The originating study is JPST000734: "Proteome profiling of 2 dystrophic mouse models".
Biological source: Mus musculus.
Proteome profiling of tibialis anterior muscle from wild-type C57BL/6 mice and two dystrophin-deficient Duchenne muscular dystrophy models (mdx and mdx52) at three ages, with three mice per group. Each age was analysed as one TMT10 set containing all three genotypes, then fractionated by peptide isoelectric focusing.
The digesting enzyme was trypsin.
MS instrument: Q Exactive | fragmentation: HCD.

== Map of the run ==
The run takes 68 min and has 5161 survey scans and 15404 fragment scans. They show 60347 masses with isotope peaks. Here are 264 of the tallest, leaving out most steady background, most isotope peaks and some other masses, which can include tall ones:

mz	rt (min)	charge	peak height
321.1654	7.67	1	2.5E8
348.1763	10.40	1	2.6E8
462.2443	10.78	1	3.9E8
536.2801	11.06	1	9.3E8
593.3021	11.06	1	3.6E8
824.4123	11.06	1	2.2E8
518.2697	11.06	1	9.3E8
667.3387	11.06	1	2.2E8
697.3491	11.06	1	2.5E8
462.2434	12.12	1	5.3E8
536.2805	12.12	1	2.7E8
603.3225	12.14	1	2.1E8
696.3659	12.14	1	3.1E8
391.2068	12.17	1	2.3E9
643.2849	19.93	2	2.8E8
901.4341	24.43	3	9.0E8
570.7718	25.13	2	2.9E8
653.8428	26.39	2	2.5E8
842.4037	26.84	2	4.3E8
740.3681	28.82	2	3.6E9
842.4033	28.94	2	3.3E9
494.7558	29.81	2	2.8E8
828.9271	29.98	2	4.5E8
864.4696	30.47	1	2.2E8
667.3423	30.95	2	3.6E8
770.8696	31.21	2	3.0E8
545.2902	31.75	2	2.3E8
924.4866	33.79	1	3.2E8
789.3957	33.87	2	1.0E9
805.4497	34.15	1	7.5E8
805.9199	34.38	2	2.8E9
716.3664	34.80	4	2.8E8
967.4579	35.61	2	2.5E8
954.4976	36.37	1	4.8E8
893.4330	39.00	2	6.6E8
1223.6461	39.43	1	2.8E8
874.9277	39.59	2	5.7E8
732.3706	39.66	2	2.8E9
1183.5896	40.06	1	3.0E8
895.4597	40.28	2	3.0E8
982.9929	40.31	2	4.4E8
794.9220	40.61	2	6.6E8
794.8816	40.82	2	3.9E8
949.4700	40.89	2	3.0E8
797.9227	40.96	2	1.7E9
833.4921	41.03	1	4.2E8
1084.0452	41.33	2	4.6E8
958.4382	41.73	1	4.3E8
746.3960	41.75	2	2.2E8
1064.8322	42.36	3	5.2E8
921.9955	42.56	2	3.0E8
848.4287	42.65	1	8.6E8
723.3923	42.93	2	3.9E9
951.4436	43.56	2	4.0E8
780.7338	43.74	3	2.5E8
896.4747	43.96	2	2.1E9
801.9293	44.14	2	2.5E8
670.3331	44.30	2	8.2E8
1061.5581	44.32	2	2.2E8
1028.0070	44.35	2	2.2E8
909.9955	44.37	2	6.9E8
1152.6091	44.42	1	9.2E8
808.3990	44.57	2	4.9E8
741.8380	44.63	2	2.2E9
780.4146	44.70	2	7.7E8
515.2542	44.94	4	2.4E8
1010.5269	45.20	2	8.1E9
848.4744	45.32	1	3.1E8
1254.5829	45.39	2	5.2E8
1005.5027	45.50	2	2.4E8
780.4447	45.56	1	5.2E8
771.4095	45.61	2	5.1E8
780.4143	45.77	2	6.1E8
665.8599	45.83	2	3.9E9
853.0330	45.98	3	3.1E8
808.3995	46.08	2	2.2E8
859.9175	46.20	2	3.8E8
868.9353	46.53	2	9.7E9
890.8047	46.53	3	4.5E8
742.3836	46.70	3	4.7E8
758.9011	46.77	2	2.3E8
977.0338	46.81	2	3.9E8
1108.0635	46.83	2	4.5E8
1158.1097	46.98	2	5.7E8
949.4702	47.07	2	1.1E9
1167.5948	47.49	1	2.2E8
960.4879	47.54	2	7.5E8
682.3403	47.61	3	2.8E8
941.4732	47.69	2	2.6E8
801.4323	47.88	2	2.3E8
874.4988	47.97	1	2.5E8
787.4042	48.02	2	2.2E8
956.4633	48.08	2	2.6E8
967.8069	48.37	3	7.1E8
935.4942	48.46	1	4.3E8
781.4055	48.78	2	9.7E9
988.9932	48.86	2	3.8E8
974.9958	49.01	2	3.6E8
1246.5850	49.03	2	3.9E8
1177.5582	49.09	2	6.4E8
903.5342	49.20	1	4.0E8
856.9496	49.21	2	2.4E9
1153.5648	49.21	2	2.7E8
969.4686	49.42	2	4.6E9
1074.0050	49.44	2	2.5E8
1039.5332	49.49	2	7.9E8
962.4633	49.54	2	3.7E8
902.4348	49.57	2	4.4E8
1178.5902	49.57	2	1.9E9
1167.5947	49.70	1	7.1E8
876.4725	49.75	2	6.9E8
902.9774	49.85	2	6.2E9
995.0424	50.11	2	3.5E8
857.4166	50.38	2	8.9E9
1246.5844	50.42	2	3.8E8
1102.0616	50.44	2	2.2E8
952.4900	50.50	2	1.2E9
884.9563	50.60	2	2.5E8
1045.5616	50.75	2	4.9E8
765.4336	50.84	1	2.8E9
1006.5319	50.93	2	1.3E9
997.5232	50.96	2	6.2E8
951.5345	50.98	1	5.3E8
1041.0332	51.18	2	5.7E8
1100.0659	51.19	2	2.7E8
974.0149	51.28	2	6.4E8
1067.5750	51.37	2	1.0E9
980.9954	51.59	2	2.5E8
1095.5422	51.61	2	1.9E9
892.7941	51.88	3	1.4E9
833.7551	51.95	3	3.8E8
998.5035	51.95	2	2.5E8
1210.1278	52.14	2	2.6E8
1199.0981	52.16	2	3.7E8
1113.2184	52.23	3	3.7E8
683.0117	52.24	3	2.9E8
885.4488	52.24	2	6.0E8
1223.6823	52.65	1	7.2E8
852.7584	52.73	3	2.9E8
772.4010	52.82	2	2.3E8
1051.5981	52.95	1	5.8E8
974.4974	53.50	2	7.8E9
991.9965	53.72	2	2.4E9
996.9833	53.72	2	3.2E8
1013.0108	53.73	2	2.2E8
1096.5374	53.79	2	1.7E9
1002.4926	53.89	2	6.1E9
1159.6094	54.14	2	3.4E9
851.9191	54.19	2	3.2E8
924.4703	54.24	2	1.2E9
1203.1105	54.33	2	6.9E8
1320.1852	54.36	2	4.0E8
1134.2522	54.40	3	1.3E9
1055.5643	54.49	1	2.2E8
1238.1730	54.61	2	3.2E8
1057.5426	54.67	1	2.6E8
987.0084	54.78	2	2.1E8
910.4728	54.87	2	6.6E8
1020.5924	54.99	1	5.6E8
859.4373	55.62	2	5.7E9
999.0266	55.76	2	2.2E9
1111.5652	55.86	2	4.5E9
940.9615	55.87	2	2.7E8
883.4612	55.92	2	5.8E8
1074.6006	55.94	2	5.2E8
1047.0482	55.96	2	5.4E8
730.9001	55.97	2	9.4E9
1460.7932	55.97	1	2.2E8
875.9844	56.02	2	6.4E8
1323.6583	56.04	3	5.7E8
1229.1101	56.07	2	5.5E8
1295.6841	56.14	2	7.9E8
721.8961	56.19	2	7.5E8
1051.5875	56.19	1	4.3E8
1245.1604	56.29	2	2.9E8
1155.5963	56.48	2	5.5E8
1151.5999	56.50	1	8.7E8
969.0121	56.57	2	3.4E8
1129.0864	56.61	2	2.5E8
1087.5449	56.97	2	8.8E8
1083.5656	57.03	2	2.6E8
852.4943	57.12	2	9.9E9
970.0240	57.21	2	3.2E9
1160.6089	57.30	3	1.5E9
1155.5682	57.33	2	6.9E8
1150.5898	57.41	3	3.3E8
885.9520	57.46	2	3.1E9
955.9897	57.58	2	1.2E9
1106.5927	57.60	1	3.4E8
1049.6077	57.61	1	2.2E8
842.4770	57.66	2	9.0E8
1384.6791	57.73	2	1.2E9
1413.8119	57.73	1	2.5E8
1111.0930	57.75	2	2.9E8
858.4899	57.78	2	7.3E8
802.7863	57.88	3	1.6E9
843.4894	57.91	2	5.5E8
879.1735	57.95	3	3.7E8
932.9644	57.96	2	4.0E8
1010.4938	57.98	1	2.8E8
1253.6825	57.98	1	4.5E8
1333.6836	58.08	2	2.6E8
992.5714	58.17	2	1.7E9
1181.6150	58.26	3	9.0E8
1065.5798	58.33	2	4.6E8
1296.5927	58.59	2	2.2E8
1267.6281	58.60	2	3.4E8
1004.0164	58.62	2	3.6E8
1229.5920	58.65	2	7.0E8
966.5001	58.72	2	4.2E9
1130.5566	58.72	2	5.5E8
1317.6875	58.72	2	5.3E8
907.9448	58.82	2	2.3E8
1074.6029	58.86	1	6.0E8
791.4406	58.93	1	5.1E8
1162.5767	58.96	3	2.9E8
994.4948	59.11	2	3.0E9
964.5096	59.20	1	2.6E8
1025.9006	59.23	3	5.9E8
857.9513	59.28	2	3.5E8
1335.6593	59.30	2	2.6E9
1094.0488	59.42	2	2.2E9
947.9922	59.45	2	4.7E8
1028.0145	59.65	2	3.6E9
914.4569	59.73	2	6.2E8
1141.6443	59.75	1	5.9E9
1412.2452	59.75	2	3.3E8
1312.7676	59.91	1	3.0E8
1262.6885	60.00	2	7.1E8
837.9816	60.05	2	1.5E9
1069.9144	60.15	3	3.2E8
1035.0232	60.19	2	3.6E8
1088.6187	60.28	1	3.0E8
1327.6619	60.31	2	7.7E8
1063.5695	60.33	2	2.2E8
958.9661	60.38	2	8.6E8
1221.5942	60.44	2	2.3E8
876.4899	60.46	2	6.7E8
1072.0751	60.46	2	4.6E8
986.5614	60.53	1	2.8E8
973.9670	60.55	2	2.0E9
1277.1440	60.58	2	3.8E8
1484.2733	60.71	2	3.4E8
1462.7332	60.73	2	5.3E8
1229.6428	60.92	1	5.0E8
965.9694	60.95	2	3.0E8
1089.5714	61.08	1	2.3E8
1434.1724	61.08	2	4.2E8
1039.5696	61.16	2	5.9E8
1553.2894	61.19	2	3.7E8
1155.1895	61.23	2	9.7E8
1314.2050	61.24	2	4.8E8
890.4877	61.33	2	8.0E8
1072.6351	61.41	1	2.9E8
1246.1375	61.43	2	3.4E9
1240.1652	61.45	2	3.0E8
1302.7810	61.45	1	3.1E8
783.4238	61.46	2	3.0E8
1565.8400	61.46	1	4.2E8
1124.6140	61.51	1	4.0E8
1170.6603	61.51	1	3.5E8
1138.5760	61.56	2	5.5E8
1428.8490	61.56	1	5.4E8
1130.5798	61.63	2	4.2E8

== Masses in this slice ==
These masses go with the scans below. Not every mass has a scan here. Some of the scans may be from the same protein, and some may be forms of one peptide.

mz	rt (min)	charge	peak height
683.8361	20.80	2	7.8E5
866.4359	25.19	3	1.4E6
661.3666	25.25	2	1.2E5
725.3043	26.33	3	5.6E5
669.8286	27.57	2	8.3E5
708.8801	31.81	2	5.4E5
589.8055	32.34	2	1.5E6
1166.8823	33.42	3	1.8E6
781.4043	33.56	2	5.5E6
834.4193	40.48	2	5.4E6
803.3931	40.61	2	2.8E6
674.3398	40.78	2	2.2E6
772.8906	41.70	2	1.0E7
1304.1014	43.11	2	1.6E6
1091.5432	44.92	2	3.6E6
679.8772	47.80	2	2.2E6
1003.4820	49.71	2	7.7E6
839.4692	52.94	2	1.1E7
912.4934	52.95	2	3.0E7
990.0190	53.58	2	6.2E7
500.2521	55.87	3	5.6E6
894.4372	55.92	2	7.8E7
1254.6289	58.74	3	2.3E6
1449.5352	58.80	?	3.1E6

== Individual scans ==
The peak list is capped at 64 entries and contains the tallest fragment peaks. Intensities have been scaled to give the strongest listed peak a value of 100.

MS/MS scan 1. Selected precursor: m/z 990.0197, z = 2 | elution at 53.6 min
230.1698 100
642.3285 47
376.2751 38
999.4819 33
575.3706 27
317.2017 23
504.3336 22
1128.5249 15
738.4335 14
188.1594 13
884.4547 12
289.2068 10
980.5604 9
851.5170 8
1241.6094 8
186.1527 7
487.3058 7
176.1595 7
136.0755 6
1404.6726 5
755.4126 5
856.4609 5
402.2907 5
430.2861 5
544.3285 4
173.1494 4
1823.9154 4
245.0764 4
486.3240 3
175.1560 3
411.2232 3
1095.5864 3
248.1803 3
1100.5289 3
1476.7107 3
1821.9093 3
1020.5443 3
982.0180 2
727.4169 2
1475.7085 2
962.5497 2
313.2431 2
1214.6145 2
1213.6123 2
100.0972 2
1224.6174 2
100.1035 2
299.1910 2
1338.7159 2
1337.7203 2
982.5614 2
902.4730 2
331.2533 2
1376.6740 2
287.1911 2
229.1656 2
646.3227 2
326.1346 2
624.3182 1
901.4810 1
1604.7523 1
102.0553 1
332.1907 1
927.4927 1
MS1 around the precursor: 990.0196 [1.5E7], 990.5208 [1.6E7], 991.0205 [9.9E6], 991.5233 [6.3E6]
Proposed peptide: (+229.16)-SID(-18.01)DLEDELYAQK(+229.16) [low, 45%]; else (+229.16)-SIDD(-18.01)LEDELYAQK(+229.16) [low, 45%]
The peaks do not settle the modification site.
Protein: Tropomyosin alpha-1 chain (Tpm1, P58771)
Matched peaks for the first candidate:
  376.28 y1
  504.33 y2
  575.37 y3
  738.43 y4
  851.52 y5
  980.56 y6
  1095.59 y7
  1337.72 y9
  317.20 b1
  430.29 b2
  642.33 b4
  755.41 b5
  884.45 b6
  999.48 b7
  1128.52 b8
  1241.61 b9
  1404.67 b10
  1475.71 b11
  486.32 y2-H2O
  487.31 y2-NH3
  962.55 y6-H2O
  624.32 b4-H2O
  289.21 a1
  402.29 a2
  727.42 a5
  856.46 a6
  1100.53 a8
  1213.61 a9
  1376.67 a10
  245.08 ED internal
  326.13 ID(-18.01)D internal
  102.06 imm E
  136.08 imm Y
  230.17 whole tag
  1214.61 a9 M+1
  1338.72 y9 M+1
  1476.71 b11 M+1

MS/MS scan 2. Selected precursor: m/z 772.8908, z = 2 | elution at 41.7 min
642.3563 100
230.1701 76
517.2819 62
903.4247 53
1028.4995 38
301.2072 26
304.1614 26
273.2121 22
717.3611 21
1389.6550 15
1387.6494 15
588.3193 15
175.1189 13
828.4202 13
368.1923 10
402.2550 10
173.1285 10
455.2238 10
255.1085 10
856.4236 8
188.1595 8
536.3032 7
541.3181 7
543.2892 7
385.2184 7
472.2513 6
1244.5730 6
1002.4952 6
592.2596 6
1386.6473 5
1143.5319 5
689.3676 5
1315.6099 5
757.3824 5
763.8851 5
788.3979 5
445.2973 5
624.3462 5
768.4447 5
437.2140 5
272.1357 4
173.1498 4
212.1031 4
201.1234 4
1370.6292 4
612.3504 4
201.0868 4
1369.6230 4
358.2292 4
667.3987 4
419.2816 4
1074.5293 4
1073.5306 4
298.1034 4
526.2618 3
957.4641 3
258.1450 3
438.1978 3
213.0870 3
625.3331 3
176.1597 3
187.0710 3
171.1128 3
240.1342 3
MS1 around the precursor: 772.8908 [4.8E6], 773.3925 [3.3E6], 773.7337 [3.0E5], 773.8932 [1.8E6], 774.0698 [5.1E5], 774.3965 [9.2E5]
Proposed peptide: (+229.16)-ATDAEADVASLN(-17.03)R [moderate, 75%]; else anything else [very low, 25%]
Protein: Tropomyosin alpha-1 chain (Tpm1, P58771) (or a close relative), if the peptide is right
Matched peaks:
  175.12 y1
  272.14 y2
  385.22 y3
  472.25 y4
  543.29 y5
  642.36 y6
  757.38 y7
  828.42 y8
  957.46 y9
  1028.50 y10
  1143.53 y11
  1244.57 y12
  301.21 b1
  402.26 b2
  517.28 b3
  588.32 b4
  717.36 b5
  788.40 b6
  903.42 b7
  1002.50 b8
  1073.53 b9
  255.11 y2-NH3
  368.19 y3-NH3
  455.22 y4-NH3
  526.26 y5-NH3
  624.35 y6-H2O
  625.33 y6-NH3
  273.21 a1
  689.37 a5
  763.89 precursor-H2O^2
  171.11 VA internal
  173.13 SL-CO internal
  187.07 DA internal
  201.09 AE internal
  201.12 SL internal
  240.13 VAS-H2O internal
  258.15 VAS internal
  230.17 whole tag
  1074.53 b9 M+1

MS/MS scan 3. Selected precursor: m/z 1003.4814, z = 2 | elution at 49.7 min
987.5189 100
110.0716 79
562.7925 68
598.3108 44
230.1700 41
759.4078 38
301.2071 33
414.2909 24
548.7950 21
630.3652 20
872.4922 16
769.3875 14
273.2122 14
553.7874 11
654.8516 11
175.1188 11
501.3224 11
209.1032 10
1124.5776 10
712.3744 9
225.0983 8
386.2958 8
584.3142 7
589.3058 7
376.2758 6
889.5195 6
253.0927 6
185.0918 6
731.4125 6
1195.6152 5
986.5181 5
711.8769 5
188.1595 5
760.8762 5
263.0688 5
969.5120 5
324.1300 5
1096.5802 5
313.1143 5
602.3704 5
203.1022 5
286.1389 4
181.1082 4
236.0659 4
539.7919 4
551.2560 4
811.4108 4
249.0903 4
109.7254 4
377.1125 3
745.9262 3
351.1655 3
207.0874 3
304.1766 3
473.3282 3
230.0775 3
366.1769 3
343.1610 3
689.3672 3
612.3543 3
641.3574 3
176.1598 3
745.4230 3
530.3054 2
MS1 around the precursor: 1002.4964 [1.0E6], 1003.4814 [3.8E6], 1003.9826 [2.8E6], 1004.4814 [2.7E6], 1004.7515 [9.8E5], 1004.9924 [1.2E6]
Proposed peptide: (+229.16)-AISEELDHALNDMTSM [high, 90%]
Protein: a variant or close relative of Tropomyosin alpha-1 chain (Tpm1, P58771)
Matched peaks:
  301.21 b1
  414.29 b2
  501.32 b3
  630.37 b4
  759.41 b5
  872.49 b6
  987.52 b7
  1124.58 b8
  562.79 b8^2
  1195.62 b9
  598.31 b9^2
  654.85 b10^2
  711.88 b11^2
  769.39 b12^2
  612.35 b4-H2O
  969.51 b7-H2O
  553.79 b8-H2O^2
  589.31 b9-H2O^2
  760.88 b12-NH3^2
  273.21 a1
  386.30 a2
  473.33 a3
  602.37 a4
  731.41 a5
  1096.58 a8
  181.11 HA-CO internal
  209.10 HA internal
  225.10 DH-CO internal
  230.08 ND internal
  253.09 DH internal
  324.13 DHA internal
  343.16 LND internal
  366.18 LDH internal
  110.07 imm H
  230.17 whole tag

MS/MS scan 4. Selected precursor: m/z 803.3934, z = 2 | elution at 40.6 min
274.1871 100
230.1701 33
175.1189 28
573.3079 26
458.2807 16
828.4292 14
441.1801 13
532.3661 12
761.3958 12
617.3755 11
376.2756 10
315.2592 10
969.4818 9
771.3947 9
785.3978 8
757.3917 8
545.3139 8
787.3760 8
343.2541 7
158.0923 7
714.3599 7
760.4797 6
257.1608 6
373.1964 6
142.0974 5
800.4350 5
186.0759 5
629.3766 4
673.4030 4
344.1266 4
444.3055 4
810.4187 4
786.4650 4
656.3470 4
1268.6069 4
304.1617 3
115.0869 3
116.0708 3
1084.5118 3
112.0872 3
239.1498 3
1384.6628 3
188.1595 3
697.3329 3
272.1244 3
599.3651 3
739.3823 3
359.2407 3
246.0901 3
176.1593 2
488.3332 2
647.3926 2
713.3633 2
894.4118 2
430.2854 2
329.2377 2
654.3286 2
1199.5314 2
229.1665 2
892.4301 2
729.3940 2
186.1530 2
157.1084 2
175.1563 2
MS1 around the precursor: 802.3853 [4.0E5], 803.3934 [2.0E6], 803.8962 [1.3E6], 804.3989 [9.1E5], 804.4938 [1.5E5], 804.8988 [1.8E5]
Proposed peptide: (+229.16)-IDDM(+15.99)TAPPMDVR [very high, 99%]
Protein: Replication protein A 32 kDa subunit (Rpa2, Q62193)
Matched peaks:
  175.12 y1
  274.19 y2
  714.36 y6
  785.40 y7
  343.25 b1
  458.28 b2
  573.31 b3
  892.43 b6
  157.11 y1-H2O
  158.09 y1-NH3
  257.16 y2-NH3
  697.33 y6-NH3
  969.48 y9-CH4SO
  1084.51 y10-CH4SO
  1199.53 y11-CH4SO
  656.35 b4-CH4SO
  757.39 b5-CH4SO
  828.43 b6-CH4SO
  1268.61 b10-CH4SO
  315.26 a1
  430.29 a2
  545.31 a3
  771.39 precursor-CH4SO^2
  344.13 PMD internal
  441.18 PPMD internal
  112.09 imm R-NH3
  230.17 whole tag

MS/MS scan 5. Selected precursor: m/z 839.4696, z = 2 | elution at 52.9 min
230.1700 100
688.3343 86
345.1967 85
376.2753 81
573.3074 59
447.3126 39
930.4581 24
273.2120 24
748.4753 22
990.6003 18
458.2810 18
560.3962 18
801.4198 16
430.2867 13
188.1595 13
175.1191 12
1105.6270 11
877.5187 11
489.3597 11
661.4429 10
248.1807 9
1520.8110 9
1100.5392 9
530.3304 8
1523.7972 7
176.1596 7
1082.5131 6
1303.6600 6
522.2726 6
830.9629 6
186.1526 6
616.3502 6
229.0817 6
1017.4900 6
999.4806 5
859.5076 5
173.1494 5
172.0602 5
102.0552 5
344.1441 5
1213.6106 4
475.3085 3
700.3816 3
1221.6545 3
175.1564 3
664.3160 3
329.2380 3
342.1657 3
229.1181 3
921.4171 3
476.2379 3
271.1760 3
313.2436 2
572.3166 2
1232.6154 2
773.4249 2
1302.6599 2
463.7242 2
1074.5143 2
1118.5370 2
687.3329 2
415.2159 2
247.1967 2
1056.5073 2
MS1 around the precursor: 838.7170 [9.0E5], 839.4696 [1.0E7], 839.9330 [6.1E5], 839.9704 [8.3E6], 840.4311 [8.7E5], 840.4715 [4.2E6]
Proposed peptide: (+229.16)-DIDDLESTLAK(+229.16) [moderate, 75%]; else anything else [very low, 25%]
Matched peaks:
  376.28 y1
  447.31 y2
  560.40 y3
  661.44 y4
  748.48 y5
  877.52 y6
  990.60 y7
  1105.63 y8
  345.20 b1
  458.28 b2
  573.31 b3
  688.33 b4
  801.42 b5
  930.46 b6
  1017.49 b7
  1118.54 b8
  1302.66 b10
  859.51 y6-H2O
  999.48 b7-H2O
  1100.54 b8-H2O
  1213.61 b9-H2O
  430.29 a2
  773.42 a5
  830.96 precursor-NH3^2
  229.12 ID internal
  344.14 IDD internal
  102.06 imm E
  230.17 whole tag

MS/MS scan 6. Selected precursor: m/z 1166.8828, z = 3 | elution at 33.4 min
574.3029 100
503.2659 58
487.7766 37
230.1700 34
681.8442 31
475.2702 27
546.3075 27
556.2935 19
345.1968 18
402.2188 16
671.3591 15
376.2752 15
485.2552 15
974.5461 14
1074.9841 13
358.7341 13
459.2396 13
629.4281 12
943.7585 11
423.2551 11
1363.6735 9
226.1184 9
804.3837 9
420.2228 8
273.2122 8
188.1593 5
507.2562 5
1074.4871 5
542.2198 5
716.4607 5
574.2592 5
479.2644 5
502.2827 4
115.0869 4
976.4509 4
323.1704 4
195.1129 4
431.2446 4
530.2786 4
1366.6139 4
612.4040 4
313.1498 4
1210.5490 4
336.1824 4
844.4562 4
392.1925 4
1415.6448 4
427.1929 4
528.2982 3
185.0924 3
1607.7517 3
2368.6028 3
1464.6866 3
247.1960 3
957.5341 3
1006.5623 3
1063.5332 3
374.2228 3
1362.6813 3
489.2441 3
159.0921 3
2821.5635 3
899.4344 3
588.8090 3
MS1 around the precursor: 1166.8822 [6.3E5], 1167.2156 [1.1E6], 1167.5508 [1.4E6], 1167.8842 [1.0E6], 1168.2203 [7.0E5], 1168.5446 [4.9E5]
Proposed peptide: (+229.16)-DGTAPPPQSPSSPGSGQDEDWSDEESPRK(+229.16) [high, 90%]
Protein: Protein kinase C and casein kinase II substrate protein 3 (Pacsin3, Q99JB8)
Matched peaks:
  376.28 y1
  629.43 y3
  716.46 y4
  358.73 y4^2
  423.26 y5^2
  974.55 y6
  487.78 y6^2
  588.81 y8^2
  1362.68 y9
  681.84 y9^2
  1074.49 y17^2
  345.20 b1
  402.22 b2
  503.27 b3
  574.30 b4
  671.36 b5
  612.40 y3-NH3
  479.26 y6-NH3^2
  485.26 b3-H2O
  556.29 b4-H2O
  1063.53 b9-NH3
  374.22 a2
  475.27 a3
  546.31 a4
  185.09 SP internal
  195.11 PP internal
  226.12 PQ internal
  313.15 PQS internal
  323.17 PPQ internal
  420.22 PPPQ internal
  427.19 PGSGQ internal
  507.26 PPPQS internal
  542.22 PGSGQD internal
  159.09 imm W
  230.17 whole tag

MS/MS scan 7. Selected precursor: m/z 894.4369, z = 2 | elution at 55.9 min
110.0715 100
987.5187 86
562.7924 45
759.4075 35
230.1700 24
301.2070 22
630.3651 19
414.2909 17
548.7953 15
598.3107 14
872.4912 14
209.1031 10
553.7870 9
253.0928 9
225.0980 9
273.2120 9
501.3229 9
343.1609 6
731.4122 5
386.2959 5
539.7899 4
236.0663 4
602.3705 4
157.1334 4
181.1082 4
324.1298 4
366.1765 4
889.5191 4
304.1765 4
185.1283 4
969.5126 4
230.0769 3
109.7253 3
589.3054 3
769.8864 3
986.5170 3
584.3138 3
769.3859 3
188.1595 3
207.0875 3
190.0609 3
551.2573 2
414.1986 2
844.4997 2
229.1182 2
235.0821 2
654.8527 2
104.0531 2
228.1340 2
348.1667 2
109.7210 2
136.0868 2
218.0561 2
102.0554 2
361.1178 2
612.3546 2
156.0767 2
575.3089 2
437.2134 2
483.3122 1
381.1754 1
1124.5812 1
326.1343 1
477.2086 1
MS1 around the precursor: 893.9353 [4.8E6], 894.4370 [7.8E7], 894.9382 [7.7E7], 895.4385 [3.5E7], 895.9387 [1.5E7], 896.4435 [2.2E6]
Relative to scan 3, the neutral mass is about 218.09 Da lighter. The peaks in common include that scan's b5, b6, b7, b8, b8^2, b9^2, b10^2 and b12^2.
Proposed peptide: (+229.16)-AISEELDHALNDMT [very high, 99%]
Protein: Tropomyosin alpha-1 chain (Tpm1, P58771)
Matched peaks:
  301.21 b1
  414.29 b2
  501.32 b3
  630.37 b4
  759.41 b5
  872.49 b6
  987.52 b7
  1124.58 b8
  562.79 b8^2
  598.31 b9^2
  654.85 b10^2
  769.39 b12^2
  102.06 y1-H2O
  483.31 b3-H2O
  612.35 b4-H2O
  969.51 b7-H2O
  553.79 b8-H2O^2
  589.31 b9-H2O^2
  273.21 a1
  386.30 a2
  602.37 a4
  731.41 a5
  844.50 a6
  157.13 AL-CO internal
  181.11 HA-CO internal
  185.13 AL internal
  209.10 HA internal
  225.10 DH-CO internal
  228.13 LN internal
  229.12 LD internal
  230.08 ND internal
  253.09 DH internal
  324.13 DHA internal
  343.16 LND internal
  361.12 NDM internal
  366.18 LDH internal
  414.20 ALND internal
  437.21 LDHA internal
  104.05 imm M
  110.07 imm H
  230.17 whole tag
  769.89 b12^2 M+1

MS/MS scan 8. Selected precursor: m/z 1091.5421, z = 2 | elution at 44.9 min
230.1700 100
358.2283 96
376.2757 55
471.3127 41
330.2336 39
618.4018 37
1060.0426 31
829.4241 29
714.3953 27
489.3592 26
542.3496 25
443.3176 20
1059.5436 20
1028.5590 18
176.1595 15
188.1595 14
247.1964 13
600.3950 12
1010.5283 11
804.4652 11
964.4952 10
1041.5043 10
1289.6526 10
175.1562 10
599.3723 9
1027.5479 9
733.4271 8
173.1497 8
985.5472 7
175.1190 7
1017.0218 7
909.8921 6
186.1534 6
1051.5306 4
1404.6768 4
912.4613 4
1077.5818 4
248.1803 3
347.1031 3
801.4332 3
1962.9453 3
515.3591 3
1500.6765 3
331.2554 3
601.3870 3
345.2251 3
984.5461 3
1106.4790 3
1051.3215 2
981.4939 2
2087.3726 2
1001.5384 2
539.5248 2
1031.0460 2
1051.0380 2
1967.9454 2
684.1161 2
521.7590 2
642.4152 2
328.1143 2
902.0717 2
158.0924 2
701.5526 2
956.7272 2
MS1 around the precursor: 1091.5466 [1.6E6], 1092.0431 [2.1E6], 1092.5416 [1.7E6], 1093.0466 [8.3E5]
Proposed peptide: (+229.16)-QIAGDDM(+15.99)EIC(+57.02)ADELK(+229.16) [very high, 99%]
Protein: Calpain-3 (Capn3, Q64691)
Matched peaks:
  376.28 y1
  489.36 y2
  618.40 y3
  733.43 y4
  804.47 y5
  964.50 y6
  1077.58 y7
  358.23 b1
  471.31 b2
  542.35 b3
  599.37 b4
  714.40 b5
  829.42 b6
  600.40 y3-H2O
  1289.65 y9-CH4SO
  1404.68 y10-CH4SO
  912.46 b7-CH4SO
  1041.50 b8-CH4SO
  1500.68 b12-CH4SO
  330.23 a1
  443.32 a2
  801.43 a6
  1059.54 precursor-CH4SO^2
  347.10 C(+57.02)AD internal
  230.17 whole tag
  1060.04 precursor-CH4SO^2 M+1

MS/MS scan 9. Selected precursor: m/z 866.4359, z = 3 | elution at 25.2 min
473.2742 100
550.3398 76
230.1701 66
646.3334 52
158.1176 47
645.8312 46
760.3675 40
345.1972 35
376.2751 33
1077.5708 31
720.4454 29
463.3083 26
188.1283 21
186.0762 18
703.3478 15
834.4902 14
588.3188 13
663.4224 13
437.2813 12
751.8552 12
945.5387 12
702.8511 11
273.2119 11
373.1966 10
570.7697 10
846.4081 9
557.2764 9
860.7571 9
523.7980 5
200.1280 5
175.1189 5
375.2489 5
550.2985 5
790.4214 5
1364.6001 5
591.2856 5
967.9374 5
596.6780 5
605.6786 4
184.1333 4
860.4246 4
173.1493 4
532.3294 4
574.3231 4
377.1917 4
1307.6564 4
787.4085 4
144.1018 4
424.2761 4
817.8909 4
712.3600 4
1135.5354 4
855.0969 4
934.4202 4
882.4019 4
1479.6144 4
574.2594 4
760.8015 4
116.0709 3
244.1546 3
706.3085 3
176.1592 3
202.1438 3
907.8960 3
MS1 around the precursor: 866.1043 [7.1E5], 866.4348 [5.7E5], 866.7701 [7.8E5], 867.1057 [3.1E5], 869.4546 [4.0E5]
Proposed peptide: (+229.16)-DK(+229.16)QDTEDNN(+0.98)GGENGISSK(+229.16) at M+1 [moderate, 70%]; else (+229.16)-DK(+229.16)QDTEDN(+0.98)N(+0.98)GGENGISSK(+229.16) [very low, 15%]; else (+229.16)-DK(+229.16)QDTEDN(+0.98)NGGENGISSK(+229.16) at M+1 [very low, 5%]
A deamidated peptide is hard to tell from a heavier isotope of the unmodified one.
Protein: Myosin light chain kinase family, member 4 (Mylk4, A0A5F8MPR5)
Matched peaks for the first candidate:
  376.28 y1
  463.31 y2
  550.34 y3
  663.42 y4
  720.45 y5
  834.49 y6
  1077.57 y9
  345.20 b1
  945.54 b4
  473.27 b4^2
  523.80 b5^2
  588.32 b6^2
  645.83 b7^2
  702.85 b8^2
  760.37 b9^2
  532.33 y3-H2O
  751.86 b9-NH3^2
  860.42 precursor-NH3^3
  230.17 whole tag
  646.33 b7^2 M+1
  703.35 b8^2 M+1
  860.76 precursor-NH3^3 M+1

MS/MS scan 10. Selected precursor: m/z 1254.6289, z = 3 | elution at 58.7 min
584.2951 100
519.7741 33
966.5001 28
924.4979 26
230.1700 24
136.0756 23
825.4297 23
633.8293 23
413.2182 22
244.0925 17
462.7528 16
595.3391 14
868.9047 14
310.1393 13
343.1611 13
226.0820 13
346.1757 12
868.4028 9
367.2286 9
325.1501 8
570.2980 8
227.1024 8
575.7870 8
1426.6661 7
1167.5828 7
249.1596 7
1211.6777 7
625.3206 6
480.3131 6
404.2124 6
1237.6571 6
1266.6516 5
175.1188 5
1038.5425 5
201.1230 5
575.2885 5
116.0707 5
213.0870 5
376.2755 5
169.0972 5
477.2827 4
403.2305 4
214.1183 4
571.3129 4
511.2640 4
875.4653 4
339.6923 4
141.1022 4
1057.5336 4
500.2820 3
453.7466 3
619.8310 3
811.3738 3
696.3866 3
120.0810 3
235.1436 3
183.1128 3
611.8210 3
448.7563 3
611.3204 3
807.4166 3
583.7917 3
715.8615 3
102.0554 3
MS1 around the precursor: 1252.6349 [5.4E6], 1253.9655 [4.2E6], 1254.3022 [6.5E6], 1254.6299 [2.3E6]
Proposed peptide: (+229.16)-HLDTEVNEVYISLLPAPPDPEEEEEIARVEP at M+3 [high, 90%]
Protein: Heat shock protein beta-2 (Hspb2, Q99PR8)
Matched peaks:
  116.07 y1
  500.28 y4
  1426.67 y12
  868.40 y15^2
  367.23 b1
  480.31 b2
  595.34 b3
  696.39 b4
  825.43 b5
  413.22 b5^2
  924.50 b6
  462.75 b6^2
  1038.54 b7
  519.77 b7^2
  1167.58 b8
  584.30 b8^2
  1266.65 b9
  633.83 b9^2
  227.10 y2-H2O
  339.69 b4-H2O^2
  807.42 b5-H2O
  404.21 b5-H2O^2
  453.75 b6-H2O^2
  511.26 b7-NH3^2
  575.29 b8-H2O^2
  575.79 b8-NH3^2
  625.32 b9-NH3^2
  141.10 PA-CO internal
  169.10 PA internal
  183.11 IS-H2O internal
  201.12 IS internal
  213.09 PD internal
  214.12 VN internal
  226.08 NE-H2O internal
  244.09 NE internal
  310.14 PPD internal
  325.15 EVN-H2O internal
  343.16 EVN internal
  102.06 imm E
  136.08 imm Y
  230.17 whole tag
  868.90 y15^2 M+1

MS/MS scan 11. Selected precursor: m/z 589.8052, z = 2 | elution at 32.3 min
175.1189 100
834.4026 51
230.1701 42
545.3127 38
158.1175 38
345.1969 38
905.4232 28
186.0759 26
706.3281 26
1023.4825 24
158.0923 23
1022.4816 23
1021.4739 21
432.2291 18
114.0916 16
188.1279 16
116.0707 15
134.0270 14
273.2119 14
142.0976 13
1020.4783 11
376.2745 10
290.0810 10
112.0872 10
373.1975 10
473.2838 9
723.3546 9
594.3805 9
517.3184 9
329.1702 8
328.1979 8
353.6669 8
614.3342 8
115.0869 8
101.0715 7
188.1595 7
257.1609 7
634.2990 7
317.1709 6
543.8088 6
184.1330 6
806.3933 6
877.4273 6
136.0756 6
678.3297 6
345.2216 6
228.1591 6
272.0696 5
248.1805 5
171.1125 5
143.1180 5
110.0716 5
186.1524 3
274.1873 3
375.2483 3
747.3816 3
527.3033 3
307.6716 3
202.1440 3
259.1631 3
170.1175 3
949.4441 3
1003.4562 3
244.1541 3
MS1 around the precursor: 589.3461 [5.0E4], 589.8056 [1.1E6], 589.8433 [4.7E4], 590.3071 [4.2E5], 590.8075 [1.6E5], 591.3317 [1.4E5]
Proposed peptide: (+229.16)-DSLC(+57.02)Q(+0.98)AVR [very high, 99%]
Protein: Ryanodine receptor 1 (Ryr1, E9PZQ0)
Matched peaks:
  175.12 y1
  274.19 y2
  345.22 y3
  634.30 y5
  747.38 y6
  345.20 b1
  432.23 b2
  545.31 b3
  905.42 b6
  158.09 y1-NH3
  257.16 y2-NH3
  328.20 y3-NH3
  527.30 b3-H2O
  517.32 a3
  877.43 a6
  112.09 imm R-NH3
  230.17 whole tag

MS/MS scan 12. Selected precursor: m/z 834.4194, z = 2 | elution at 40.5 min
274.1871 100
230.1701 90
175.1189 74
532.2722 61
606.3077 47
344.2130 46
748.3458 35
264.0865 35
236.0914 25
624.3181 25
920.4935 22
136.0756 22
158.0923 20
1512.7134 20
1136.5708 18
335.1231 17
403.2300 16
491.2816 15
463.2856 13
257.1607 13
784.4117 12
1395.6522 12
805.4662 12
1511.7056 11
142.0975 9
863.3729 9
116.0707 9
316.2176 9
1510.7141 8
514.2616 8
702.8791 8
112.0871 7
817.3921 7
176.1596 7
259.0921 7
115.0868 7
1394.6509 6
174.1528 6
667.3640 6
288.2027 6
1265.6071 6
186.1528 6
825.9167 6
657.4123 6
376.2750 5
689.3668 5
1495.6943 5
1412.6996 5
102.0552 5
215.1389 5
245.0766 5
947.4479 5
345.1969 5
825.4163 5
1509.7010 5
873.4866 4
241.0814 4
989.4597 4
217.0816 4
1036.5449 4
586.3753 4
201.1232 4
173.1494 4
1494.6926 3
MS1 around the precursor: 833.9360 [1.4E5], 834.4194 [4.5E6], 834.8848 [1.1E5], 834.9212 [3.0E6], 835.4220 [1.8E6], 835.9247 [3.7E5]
Proposed peptide: (+229.16)-YALK(+100.02)DTDEEVR [high, 85%]; else anything else [very low, 15%]
Protein: Ryanodine receptor 1 (Ryr1, E9PZQ0)
Matched peaks:
  175.12 y1
  274.19 y2
  403.23 y3
  532.27 y4
  748.35 y6
  863.37 y7
  805.47 b4
  920.49 b5
  1136.57 b7
  1265.61 b8
  1394.65 b9
  158.09 y1-NH3
  257.16 y2-NH3
  514.26 y4-H2O
  825.42 precursor-H2O^2
  217.08 DT internal
  241.08 EE-H2O internal
  245.08 DE internal
  259.09 EE internal
  102.06 imm E
  112.09 imm R-NH3
  136.08 imm Y
  230.17 whole tag
  825.92 precursor-H2O^2 M+1

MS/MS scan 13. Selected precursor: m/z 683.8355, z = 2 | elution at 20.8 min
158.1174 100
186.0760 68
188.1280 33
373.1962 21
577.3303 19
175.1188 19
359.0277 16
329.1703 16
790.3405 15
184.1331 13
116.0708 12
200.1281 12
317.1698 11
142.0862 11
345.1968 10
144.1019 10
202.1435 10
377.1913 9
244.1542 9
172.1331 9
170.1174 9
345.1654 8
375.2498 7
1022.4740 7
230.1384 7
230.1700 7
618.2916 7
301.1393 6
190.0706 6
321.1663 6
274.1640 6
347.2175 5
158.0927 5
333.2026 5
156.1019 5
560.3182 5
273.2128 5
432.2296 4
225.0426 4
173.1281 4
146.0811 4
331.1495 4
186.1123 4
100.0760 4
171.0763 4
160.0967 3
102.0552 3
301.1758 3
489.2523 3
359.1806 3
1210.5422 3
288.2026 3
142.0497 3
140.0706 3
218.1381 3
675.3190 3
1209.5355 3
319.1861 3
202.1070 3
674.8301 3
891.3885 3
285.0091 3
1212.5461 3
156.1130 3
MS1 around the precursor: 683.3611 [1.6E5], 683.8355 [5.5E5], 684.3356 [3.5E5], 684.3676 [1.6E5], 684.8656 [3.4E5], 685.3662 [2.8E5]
Proposed peptide: (+229.16)-DSGEGDTTSLR [very high, 99%]
Protein: Ankyrin-1 (Ank1, Q02357)
Matched peaks:
  175.12 y1
  288.20 y2
  577.33 y5
  1022.47 y10
  345.20 b1
  432.23 b2
  489.25 b3
  618.29 b4
  675.32 b5
  790.34 b6
  891.39 b7
  158.09 y1-NH3
  674.83 precursor-H2O^2
  102.06 imm E
  230.17 whole tag

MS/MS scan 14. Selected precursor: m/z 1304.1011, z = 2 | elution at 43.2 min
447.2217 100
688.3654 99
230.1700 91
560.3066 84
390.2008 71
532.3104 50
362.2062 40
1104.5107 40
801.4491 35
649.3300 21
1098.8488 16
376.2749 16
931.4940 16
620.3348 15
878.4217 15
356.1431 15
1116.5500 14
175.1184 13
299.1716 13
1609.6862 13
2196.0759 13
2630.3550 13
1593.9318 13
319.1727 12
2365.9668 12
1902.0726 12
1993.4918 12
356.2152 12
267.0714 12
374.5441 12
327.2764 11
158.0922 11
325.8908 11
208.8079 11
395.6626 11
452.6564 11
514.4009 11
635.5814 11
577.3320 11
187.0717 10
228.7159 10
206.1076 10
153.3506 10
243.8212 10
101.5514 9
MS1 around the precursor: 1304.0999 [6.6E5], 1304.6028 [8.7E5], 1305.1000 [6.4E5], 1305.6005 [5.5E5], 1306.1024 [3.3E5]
Proposed peptide: (+229.16)-C(+57.02)GIQLEGEEEEPEEESTLGSR [very high, 99%]
Protein: Ryanodine receptor 1 (Ryr1, E9PZQ0)
Matched peaks:
  175.12 y1
  319.17 y3
  620.33 y6
  878.42 y8
  1104.51 y10
  390.20 b1
  447.22 b2
  560.31 b3
  688.37 b4
  801.45 b5
  1116.55 b8
  158.09 y1-NH3
  362.21 a1
  532.31 a3
  187.07 EG internal
  299.17 GIQ internal
  356.14 EEP internal
  230.17 whole tag

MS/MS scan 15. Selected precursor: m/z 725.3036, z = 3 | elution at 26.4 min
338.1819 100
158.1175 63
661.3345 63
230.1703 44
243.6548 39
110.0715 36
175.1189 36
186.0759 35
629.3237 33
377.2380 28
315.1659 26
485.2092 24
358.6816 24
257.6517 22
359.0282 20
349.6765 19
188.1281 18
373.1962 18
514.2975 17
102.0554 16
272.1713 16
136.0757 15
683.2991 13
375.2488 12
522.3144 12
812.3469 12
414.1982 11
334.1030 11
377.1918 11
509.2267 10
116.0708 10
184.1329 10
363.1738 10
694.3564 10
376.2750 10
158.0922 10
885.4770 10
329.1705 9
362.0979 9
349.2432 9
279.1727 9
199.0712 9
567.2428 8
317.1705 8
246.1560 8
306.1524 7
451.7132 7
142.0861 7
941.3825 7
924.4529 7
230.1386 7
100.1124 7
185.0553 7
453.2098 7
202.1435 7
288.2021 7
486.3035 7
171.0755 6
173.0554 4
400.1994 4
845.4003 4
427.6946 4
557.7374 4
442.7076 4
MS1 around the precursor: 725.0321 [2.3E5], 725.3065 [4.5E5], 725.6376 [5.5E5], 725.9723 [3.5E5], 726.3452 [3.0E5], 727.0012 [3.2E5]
Proposed peptide: (+229.16)-FHDSEGDDTEETEDYR [very high, 99%]
Protein: Bcl-2-associated transcription factor 1 (Bclaf1, Q8K019)
Matched peaks:
  175.12 y1
  338.18 y2
  453.21 y3
  683.30 y5
  812.35 y6
  941.38 y7
  377.24 b1
  514.30 b2
  257.65 b2^2
  629.32 b3
  315.17 b3^2
  358.68 b4^2
  845.40 b5
  451.71 b6^2
  509.23 b7^2
  158.09 y1-NH3
  349.68 b4-H2O^2
  414.20 b5-H2O^2
  442.71 b6-H2O^2
  557.74 b8-H2O^2
  349.24 a1
  486.30 a2
  173.06 GD internal
  102.06 imm E
  110.07 imm H
  136.08 imm Y
  230.17 whole tag

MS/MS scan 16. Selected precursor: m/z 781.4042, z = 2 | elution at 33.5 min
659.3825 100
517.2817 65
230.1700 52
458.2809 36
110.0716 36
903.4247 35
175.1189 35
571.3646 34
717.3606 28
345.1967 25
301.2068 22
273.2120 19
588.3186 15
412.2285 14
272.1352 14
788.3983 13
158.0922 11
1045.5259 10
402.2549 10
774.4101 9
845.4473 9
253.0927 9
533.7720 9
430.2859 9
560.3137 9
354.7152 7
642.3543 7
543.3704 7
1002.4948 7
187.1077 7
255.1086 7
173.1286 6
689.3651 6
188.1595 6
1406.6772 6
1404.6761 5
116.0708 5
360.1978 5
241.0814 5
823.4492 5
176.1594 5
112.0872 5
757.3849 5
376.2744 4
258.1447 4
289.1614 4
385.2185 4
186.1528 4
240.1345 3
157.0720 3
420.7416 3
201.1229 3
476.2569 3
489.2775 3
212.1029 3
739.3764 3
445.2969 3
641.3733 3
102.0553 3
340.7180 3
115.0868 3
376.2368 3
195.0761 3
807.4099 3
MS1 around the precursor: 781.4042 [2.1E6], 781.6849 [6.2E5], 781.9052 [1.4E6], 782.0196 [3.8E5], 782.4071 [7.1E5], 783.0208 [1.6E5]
Proposed peptide: (+229.16)-ATDAEADVASLNR [very high, 99%]
Protein: Tropomyosin alpha-1 chain (Tpm1, P58771) (or a close relative)
Matched peaks:
  175.12 y1
  289.16 y2
  489.28 y4
  560.31 y5
  659.38 y6
  774.41 y7
  845.45 y8
  1045.53 y10
  301.21 b1
  402.25 b2
  517.28 b3
  588.32 b4
  717.36 b5
  788.40 b6
  903.42 b7
  1002.49 b8
  158.09 y1-NH3
  272.14 y2-NH3
  385.22 y3-NH3
  641.37 y6-H2O
  642.35 y6-NH3
  757.38 y7-NH3
  273.21 a1
  689.37 a5
  173.13 SL-CO internal
  201.12 SL internal
  240.13 VAS-H2O internal
  258.14 VAS internal
  102.06 imm E
  112.09 imm R-NH3
  230.17 whole tag

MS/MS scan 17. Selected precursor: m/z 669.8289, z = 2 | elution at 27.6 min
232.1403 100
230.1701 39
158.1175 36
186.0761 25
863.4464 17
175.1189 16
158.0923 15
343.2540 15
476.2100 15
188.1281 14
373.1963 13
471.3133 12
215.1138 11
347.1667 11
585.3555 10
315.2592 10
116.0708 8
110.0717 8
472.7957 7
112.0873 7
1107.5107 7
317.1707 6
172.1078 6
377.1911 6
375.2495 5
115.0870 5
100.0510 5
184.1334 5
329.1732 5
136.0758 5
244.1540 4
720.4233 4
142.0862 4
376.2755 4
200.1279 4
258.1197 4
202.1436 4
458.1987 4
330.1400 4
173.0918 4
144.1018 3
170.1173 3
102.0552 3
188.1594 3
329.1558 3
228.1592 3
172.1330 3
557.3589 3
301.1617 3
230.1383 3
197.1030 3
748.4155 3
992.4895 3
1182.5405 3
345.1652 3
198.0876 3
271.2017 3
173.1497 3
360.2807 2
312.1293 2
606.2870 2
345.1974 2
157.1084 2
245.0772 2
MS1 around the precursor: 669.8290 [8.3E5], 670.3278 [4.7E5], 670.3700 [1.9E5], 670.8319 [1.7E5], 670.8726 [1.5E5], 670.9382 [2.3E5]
Proposed peptide: (+229.16)-LQNYDEN(+0.98)GR [very high, 99%]
Protein: Stonin-2 (Ston2, Q8BZ60)
Matched peaks:
  175.12 y1
  232.14 y2
  347.17 y3
  476.21 y4
  343.25 b1
  471.31 b2
  585.36 b3
  748.42 b4
  863.45 b5
  992.49 b6
  1107.51 b7
  157.11 y1-H2O
  158.09 y1-NH3
  215.11 y2-NH3
  329.16 y3-H2O
  330.14 y3-NH3
  458.20 y4-H2O
  315.26 a1
  557.36 a3
  720.42 a4
  245.08 DE internal
  102.06 imm E
  112.09 imm R-NH3
  136.08 imm Y
  230.17 whole tag

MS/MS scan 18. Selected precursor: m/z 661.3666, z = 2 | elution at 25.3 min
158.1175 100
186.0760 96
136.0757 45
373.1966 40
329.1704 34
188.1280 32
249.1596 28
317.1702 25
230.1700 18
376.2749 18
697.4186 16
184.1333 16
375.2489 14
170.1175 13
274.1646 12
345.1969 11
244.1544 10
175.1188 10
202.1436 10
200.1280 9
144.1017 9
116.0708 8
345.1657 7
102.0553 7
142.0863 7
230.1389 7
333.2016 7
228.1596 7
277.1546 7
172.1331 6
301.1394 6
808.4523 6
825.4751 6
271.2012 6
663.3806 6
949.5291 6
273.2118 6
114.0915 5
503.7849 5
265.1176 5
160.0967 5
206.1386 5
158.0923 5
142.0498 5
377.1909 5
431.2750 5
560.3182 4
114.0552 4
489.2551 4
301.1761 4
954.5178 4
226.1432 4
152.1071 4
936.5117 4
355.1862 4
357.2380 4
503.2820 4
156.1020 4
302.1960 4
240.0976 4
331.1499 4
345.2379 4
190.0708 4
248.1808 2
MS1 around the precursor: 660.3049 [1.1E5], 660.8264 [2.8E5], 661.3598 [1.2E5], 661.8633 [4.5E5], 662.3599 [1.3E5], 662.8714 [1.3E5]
Proposed peptide: no peptide assigned

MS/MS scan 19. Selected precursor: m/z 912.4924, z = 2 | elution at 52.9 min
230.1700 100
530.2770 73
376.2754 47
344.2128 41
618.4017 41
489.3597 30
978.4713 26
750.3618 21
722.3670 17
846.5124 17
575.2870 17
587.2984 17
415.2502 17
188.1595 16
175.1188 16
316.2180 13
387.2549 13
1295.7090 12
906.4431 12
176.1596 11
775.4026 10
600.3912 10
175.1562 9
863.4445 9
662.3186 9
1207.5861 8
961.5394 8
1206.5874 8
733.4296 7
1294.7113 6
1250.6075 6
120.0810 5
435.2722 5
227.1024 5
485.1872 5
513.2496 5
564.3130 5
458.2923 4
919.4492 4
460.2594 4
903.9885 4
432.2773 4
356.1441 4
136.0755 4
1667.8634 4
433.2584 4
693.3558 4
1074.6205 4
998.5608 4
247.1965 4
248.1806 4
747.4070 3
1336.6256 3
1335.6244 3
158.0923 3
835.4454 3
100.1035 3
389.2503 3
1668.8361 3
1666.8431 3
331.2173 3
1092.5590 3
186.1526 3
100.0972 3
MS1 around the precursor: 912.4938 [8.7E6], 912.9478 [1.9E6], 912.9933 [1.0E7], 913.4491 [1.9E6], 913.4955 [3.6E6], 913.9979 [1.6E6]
Proposed peptide: (+229.16)-NADGYIDLDELK(+229.16) [very high, 99%]
Protein: Troponin C, slow skeletal and cardiac muscles (Tnnc1, P19123)
Matched peaks:
  376.28 y1
  489.36 y2
  618.40 y3
  733.43 y4
  846.51 y5
  961.54 y6
  1074.62 y7
  1294.71 y9
  344.21 b1
  415.25 b2
  530.28 b3
  587.30 b4
  750.36 b5
  863.44 b6
  978.47 b7
  1206.59 b9
  1335.62 b10
  600.39 y3-H2O
  513.25 b3-NH3
  316.22 a1
  387.25 a2
  722.37 a5
  835.45 a6
  136.08 imm Y
  230.17 whole tag
  1207.59 b9 M+1
  1336.63 b10 M+1

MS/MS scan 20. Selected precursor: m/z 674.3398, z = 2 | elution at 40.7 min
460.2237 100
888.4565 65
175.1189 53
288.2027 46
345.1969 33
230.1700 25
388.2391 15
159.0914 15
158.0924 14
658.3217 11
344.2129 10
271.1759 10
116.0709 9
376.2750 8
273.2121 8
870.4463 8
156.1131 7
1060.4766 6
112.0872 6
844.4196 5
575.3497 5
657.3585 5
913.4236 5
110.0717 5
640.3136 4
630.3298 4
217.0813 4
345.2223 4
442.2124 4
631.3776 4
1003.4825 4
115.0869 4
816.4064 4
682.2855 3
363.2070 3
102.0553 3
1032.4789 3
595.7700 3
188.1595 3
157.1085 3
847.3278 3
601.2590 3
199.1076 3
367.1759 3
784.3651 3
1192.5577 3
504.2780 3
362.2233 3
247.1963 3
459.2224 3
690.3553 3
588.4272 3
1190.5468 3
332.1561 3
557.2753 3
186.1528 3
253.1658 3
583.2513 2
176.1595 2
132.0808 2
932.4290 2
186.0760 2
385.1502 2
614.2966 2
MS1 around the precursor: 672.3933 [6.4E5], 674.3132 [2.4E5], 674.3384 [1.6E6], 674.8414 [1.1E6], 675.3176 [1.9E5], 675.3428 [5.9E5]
Proposed peptide: (+229.16)-DDPTWSELR [very high, 99%]
Protein: DmX-like protein 1 (Dmxl1, Q6PNC0)
Matched peaks:
  175.12 y1
  288.20 y2
  504.28 y4
  690.36 y5
  888.46 y7
  1003.48 y8
  345.20 b1
  460.22 b2
  557.28 b3
  658.32 b4
  1060.48 b7
  157.11 y1-H2O
  158.09 y1-NH3
  271.18 y2-NH3
  870.45 y7-H2O
  442.21 b2-H2O
  640.31 b4-H2O
  913.42 b6-H2O
  630.33 a4
  1032.48 a7
  199.11 PT internal
  217.08 SE internal
  601.26 PTWSE internal
  102.06 imm E
  112.09 imm R-NH3
  159.09 imm W
  230.17 whole tag

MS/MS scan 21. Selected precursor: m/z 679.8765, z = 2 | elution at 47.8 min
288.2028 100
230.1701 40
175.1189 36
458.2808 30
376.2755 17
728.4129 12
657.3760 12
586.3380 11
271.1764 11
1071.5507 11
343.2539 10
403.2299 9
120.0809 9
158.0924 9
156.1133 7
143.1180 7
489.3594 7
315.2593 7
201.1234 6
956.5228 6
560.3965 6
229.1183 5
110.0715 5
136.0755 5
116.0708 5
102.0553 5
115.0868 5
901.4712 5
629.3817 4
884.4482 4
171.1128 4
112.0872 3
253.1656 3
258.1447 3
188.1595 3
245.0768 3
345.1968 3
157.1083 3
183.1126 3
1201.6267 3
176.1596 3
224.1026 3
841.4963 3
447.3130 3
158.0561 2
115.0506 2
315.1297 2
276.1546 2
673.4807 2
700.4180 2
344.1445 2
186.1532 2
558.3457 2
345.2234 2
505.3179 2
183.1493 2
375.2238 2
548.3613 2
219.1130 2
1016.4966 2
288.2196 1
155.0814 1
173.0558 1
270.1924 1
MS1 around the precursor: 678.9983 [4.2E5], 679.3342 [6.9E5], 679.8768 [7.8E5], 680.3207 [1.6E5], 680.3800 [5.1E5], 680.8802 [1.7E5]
Proposed peptide: (+229.16)-LDQAALDDLR [very high, 99%]
Protein: Limbin (Evc2, Q8K1G2)
Matched peaks:
  175.12 y1
  288.20 y2
  403.23 y3
  901.47 y8
  1016.50 y9
  343.25 b1
  458.28 b2
  586.34 b3
  657.38 b4
  728.41 b5
  841.50 b6
  956.52 b7
  1071.55 b8
  157.11 y1-H2O
  158.09 y1-NH3
  270.19 y2-H2O
  271.18 y2-NH3
  884.45 y8-NH3
  315.26 a1
  558.35 a3
  629.38 a4
  700.42 a5
  201.12 LD-CO internal
  229.12 LD internal
  315.13 DQA internal
  344.14 LDD internal
  112.09 imm R-NH3
  230.17 whole tag

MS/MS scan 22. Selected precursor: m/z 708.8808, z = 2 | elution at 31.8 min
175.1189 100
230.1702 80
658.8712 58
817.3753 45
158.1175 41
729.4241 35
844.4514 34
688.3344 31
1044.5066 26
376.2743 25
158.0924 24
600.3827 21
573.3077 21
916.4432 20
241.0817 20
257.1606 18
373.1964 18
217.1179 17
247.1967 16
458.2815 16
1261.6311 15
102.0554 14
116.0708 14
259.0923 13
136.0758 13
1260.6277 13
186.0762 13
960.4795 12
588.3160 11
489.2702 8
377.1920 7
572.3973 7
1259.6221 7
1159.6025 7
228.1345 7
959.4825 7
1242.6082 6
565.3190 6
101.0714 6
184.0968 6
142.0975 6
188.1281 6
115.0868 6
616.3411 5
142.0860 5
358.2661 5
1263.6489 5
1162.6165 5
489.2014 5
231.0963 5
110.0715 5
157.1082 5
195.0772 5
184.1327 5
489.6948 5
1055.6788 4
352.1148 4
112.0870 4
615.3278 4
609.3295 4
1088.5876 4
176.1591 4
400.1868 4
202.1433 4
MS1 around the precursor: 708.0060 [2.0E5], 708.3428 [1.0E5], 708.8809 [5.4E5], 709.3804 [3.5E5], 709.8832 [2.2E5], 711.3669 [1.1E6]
Proposed peptide: (+229.16)-K(+100.02)DDEVQVVR [high, 90%]
Protein: Large ribosomal subunit protein uL24 (Rpl26, P61255)
Matched peaks:
  175.12 y1
  600.38 y5
  729.42 y6
  844.45 y7
  959.48 y8
  458.28 b1
  573.31 b2
  688.33 b3
  817.38 b4
  916.44 b5
  1044.51 b6
  157.11 y1-H2O
  158.09 y1-NH3
  257.16 y2-NH3
  400.19 b4-H2O^2
  228.13 VQ internal
  101.07 imm Q
  102.06 imm E
  112.09 imm R-NH3
  230.17 whole tag

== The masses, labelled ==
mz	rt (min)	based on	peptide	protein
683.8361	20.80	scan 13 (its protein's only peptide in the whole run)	(+229.16)-DSGEGDTTSLR	Ank1 (rests on one peptide)
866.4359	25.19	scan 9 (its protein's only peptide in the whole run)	(+229.16)-DK(+229.16)QDTEDNN(+0.98)GGENGISSK(+229.16) at M+1 (uncertain)	Mylk4 (rests on one peptide)
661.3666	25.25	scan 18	unlabelled	-
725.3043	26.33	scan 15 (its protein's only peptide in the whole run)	(+229.16)-FHDSEGDDTEETEDYR	Bclaf1 (rests on one peptide)
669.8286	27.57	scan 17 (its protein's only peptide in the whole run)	(+229.16)-LQNYDEN(+0.98)GR	Ston2 (rests on one peptide)
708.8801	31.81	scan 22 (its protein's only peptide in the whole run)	(+229.16)-K(+100.02)DDEVQVVR	Rpl26 (rests on one peptide)
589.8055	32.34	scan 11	(+229.16)-DSLC(+57.02)Q(+0.98)AVR	Ryr1
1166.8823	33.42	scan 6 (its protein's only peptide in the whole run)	(+229.16)-DGTAPPPQSPSSPGSGQDEDWSDEESPRK(+229.16)	Pacsin3 (rests on one peptide)
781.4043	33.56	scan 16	(+229.16)-ATDAEADVASLNR	Tpm1 (or a close relative)
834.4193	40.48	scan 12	(+229.16)-YALK(+100.02)DTDEEVR	Ryr1
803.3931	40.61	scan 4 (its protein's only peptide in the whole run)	(+229.16)-IDDM(+15.99)TAPPMDVR	Rpa2 (rests on one peptide)
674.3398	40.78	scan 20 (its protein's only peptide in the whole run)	(+229.16)-DDPTWSELR	Dmxl1 (rests on one peptide)
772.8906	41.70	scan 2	(+229.16)-ATDAEADVASLN(-17.03)R (uncertain)	Tpm1 (or a close relative), if the peptide is right
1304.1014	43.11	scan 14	(+229.16)-C(+57.02)GIQLEGEEEEPEEESTLGSR	Ryr1
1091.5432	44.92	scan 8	(+229.16)-QIAGDDM(+15.99)EIC(+57.02)ADELK(+229.16)	Capn3
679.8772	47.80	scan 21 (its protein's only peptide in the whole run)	(+229.16)-LDQAALDDLR	Evc2 (rests on one peptide)
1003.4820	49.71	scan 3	(+229.16)-AISEELDHALNDMTSM	a variant or close relative of Tpm1
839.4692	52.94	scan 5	(+229.16)-DIDDLESTLAK(+229.16) (uncertain)	-
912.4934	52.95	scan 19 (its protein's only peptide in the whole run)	(+229.16)-NADGYIDLDELK(+229.16)	Tnnc1 (rests on one peptide)
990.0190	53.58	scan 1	(+229.16)-SID(-18.01)DLEDELYAQK(+229.16) (site uncertain)	Tpm1
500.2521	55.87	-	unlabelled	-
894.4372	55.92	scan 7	(+229.16)-AISEELDHALNDMT	Tpm1
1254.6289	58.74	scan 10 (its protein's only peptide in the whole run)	(+229.16)-HLDTEVNEVYISLLPAPPDPEEEEEIARVEP at M+3	Hspb2 (rests on one peptide)
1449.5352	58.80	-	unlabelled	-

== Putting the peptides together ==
- Scans 1, 3, 7 and 16: 4 peptides of Tropomyosin alpha-1 chain (Tpm1, P58771) or of its close relatives. Scan 2 may belong here too.
- Scans 11, 12 and 14: 3 peptides of Ryanodine receptor 1 (Ryr1, E9PZQ0). These scans cover residues 1038-1045, 2043-2063 and 3541-3551 of its 5035 residues.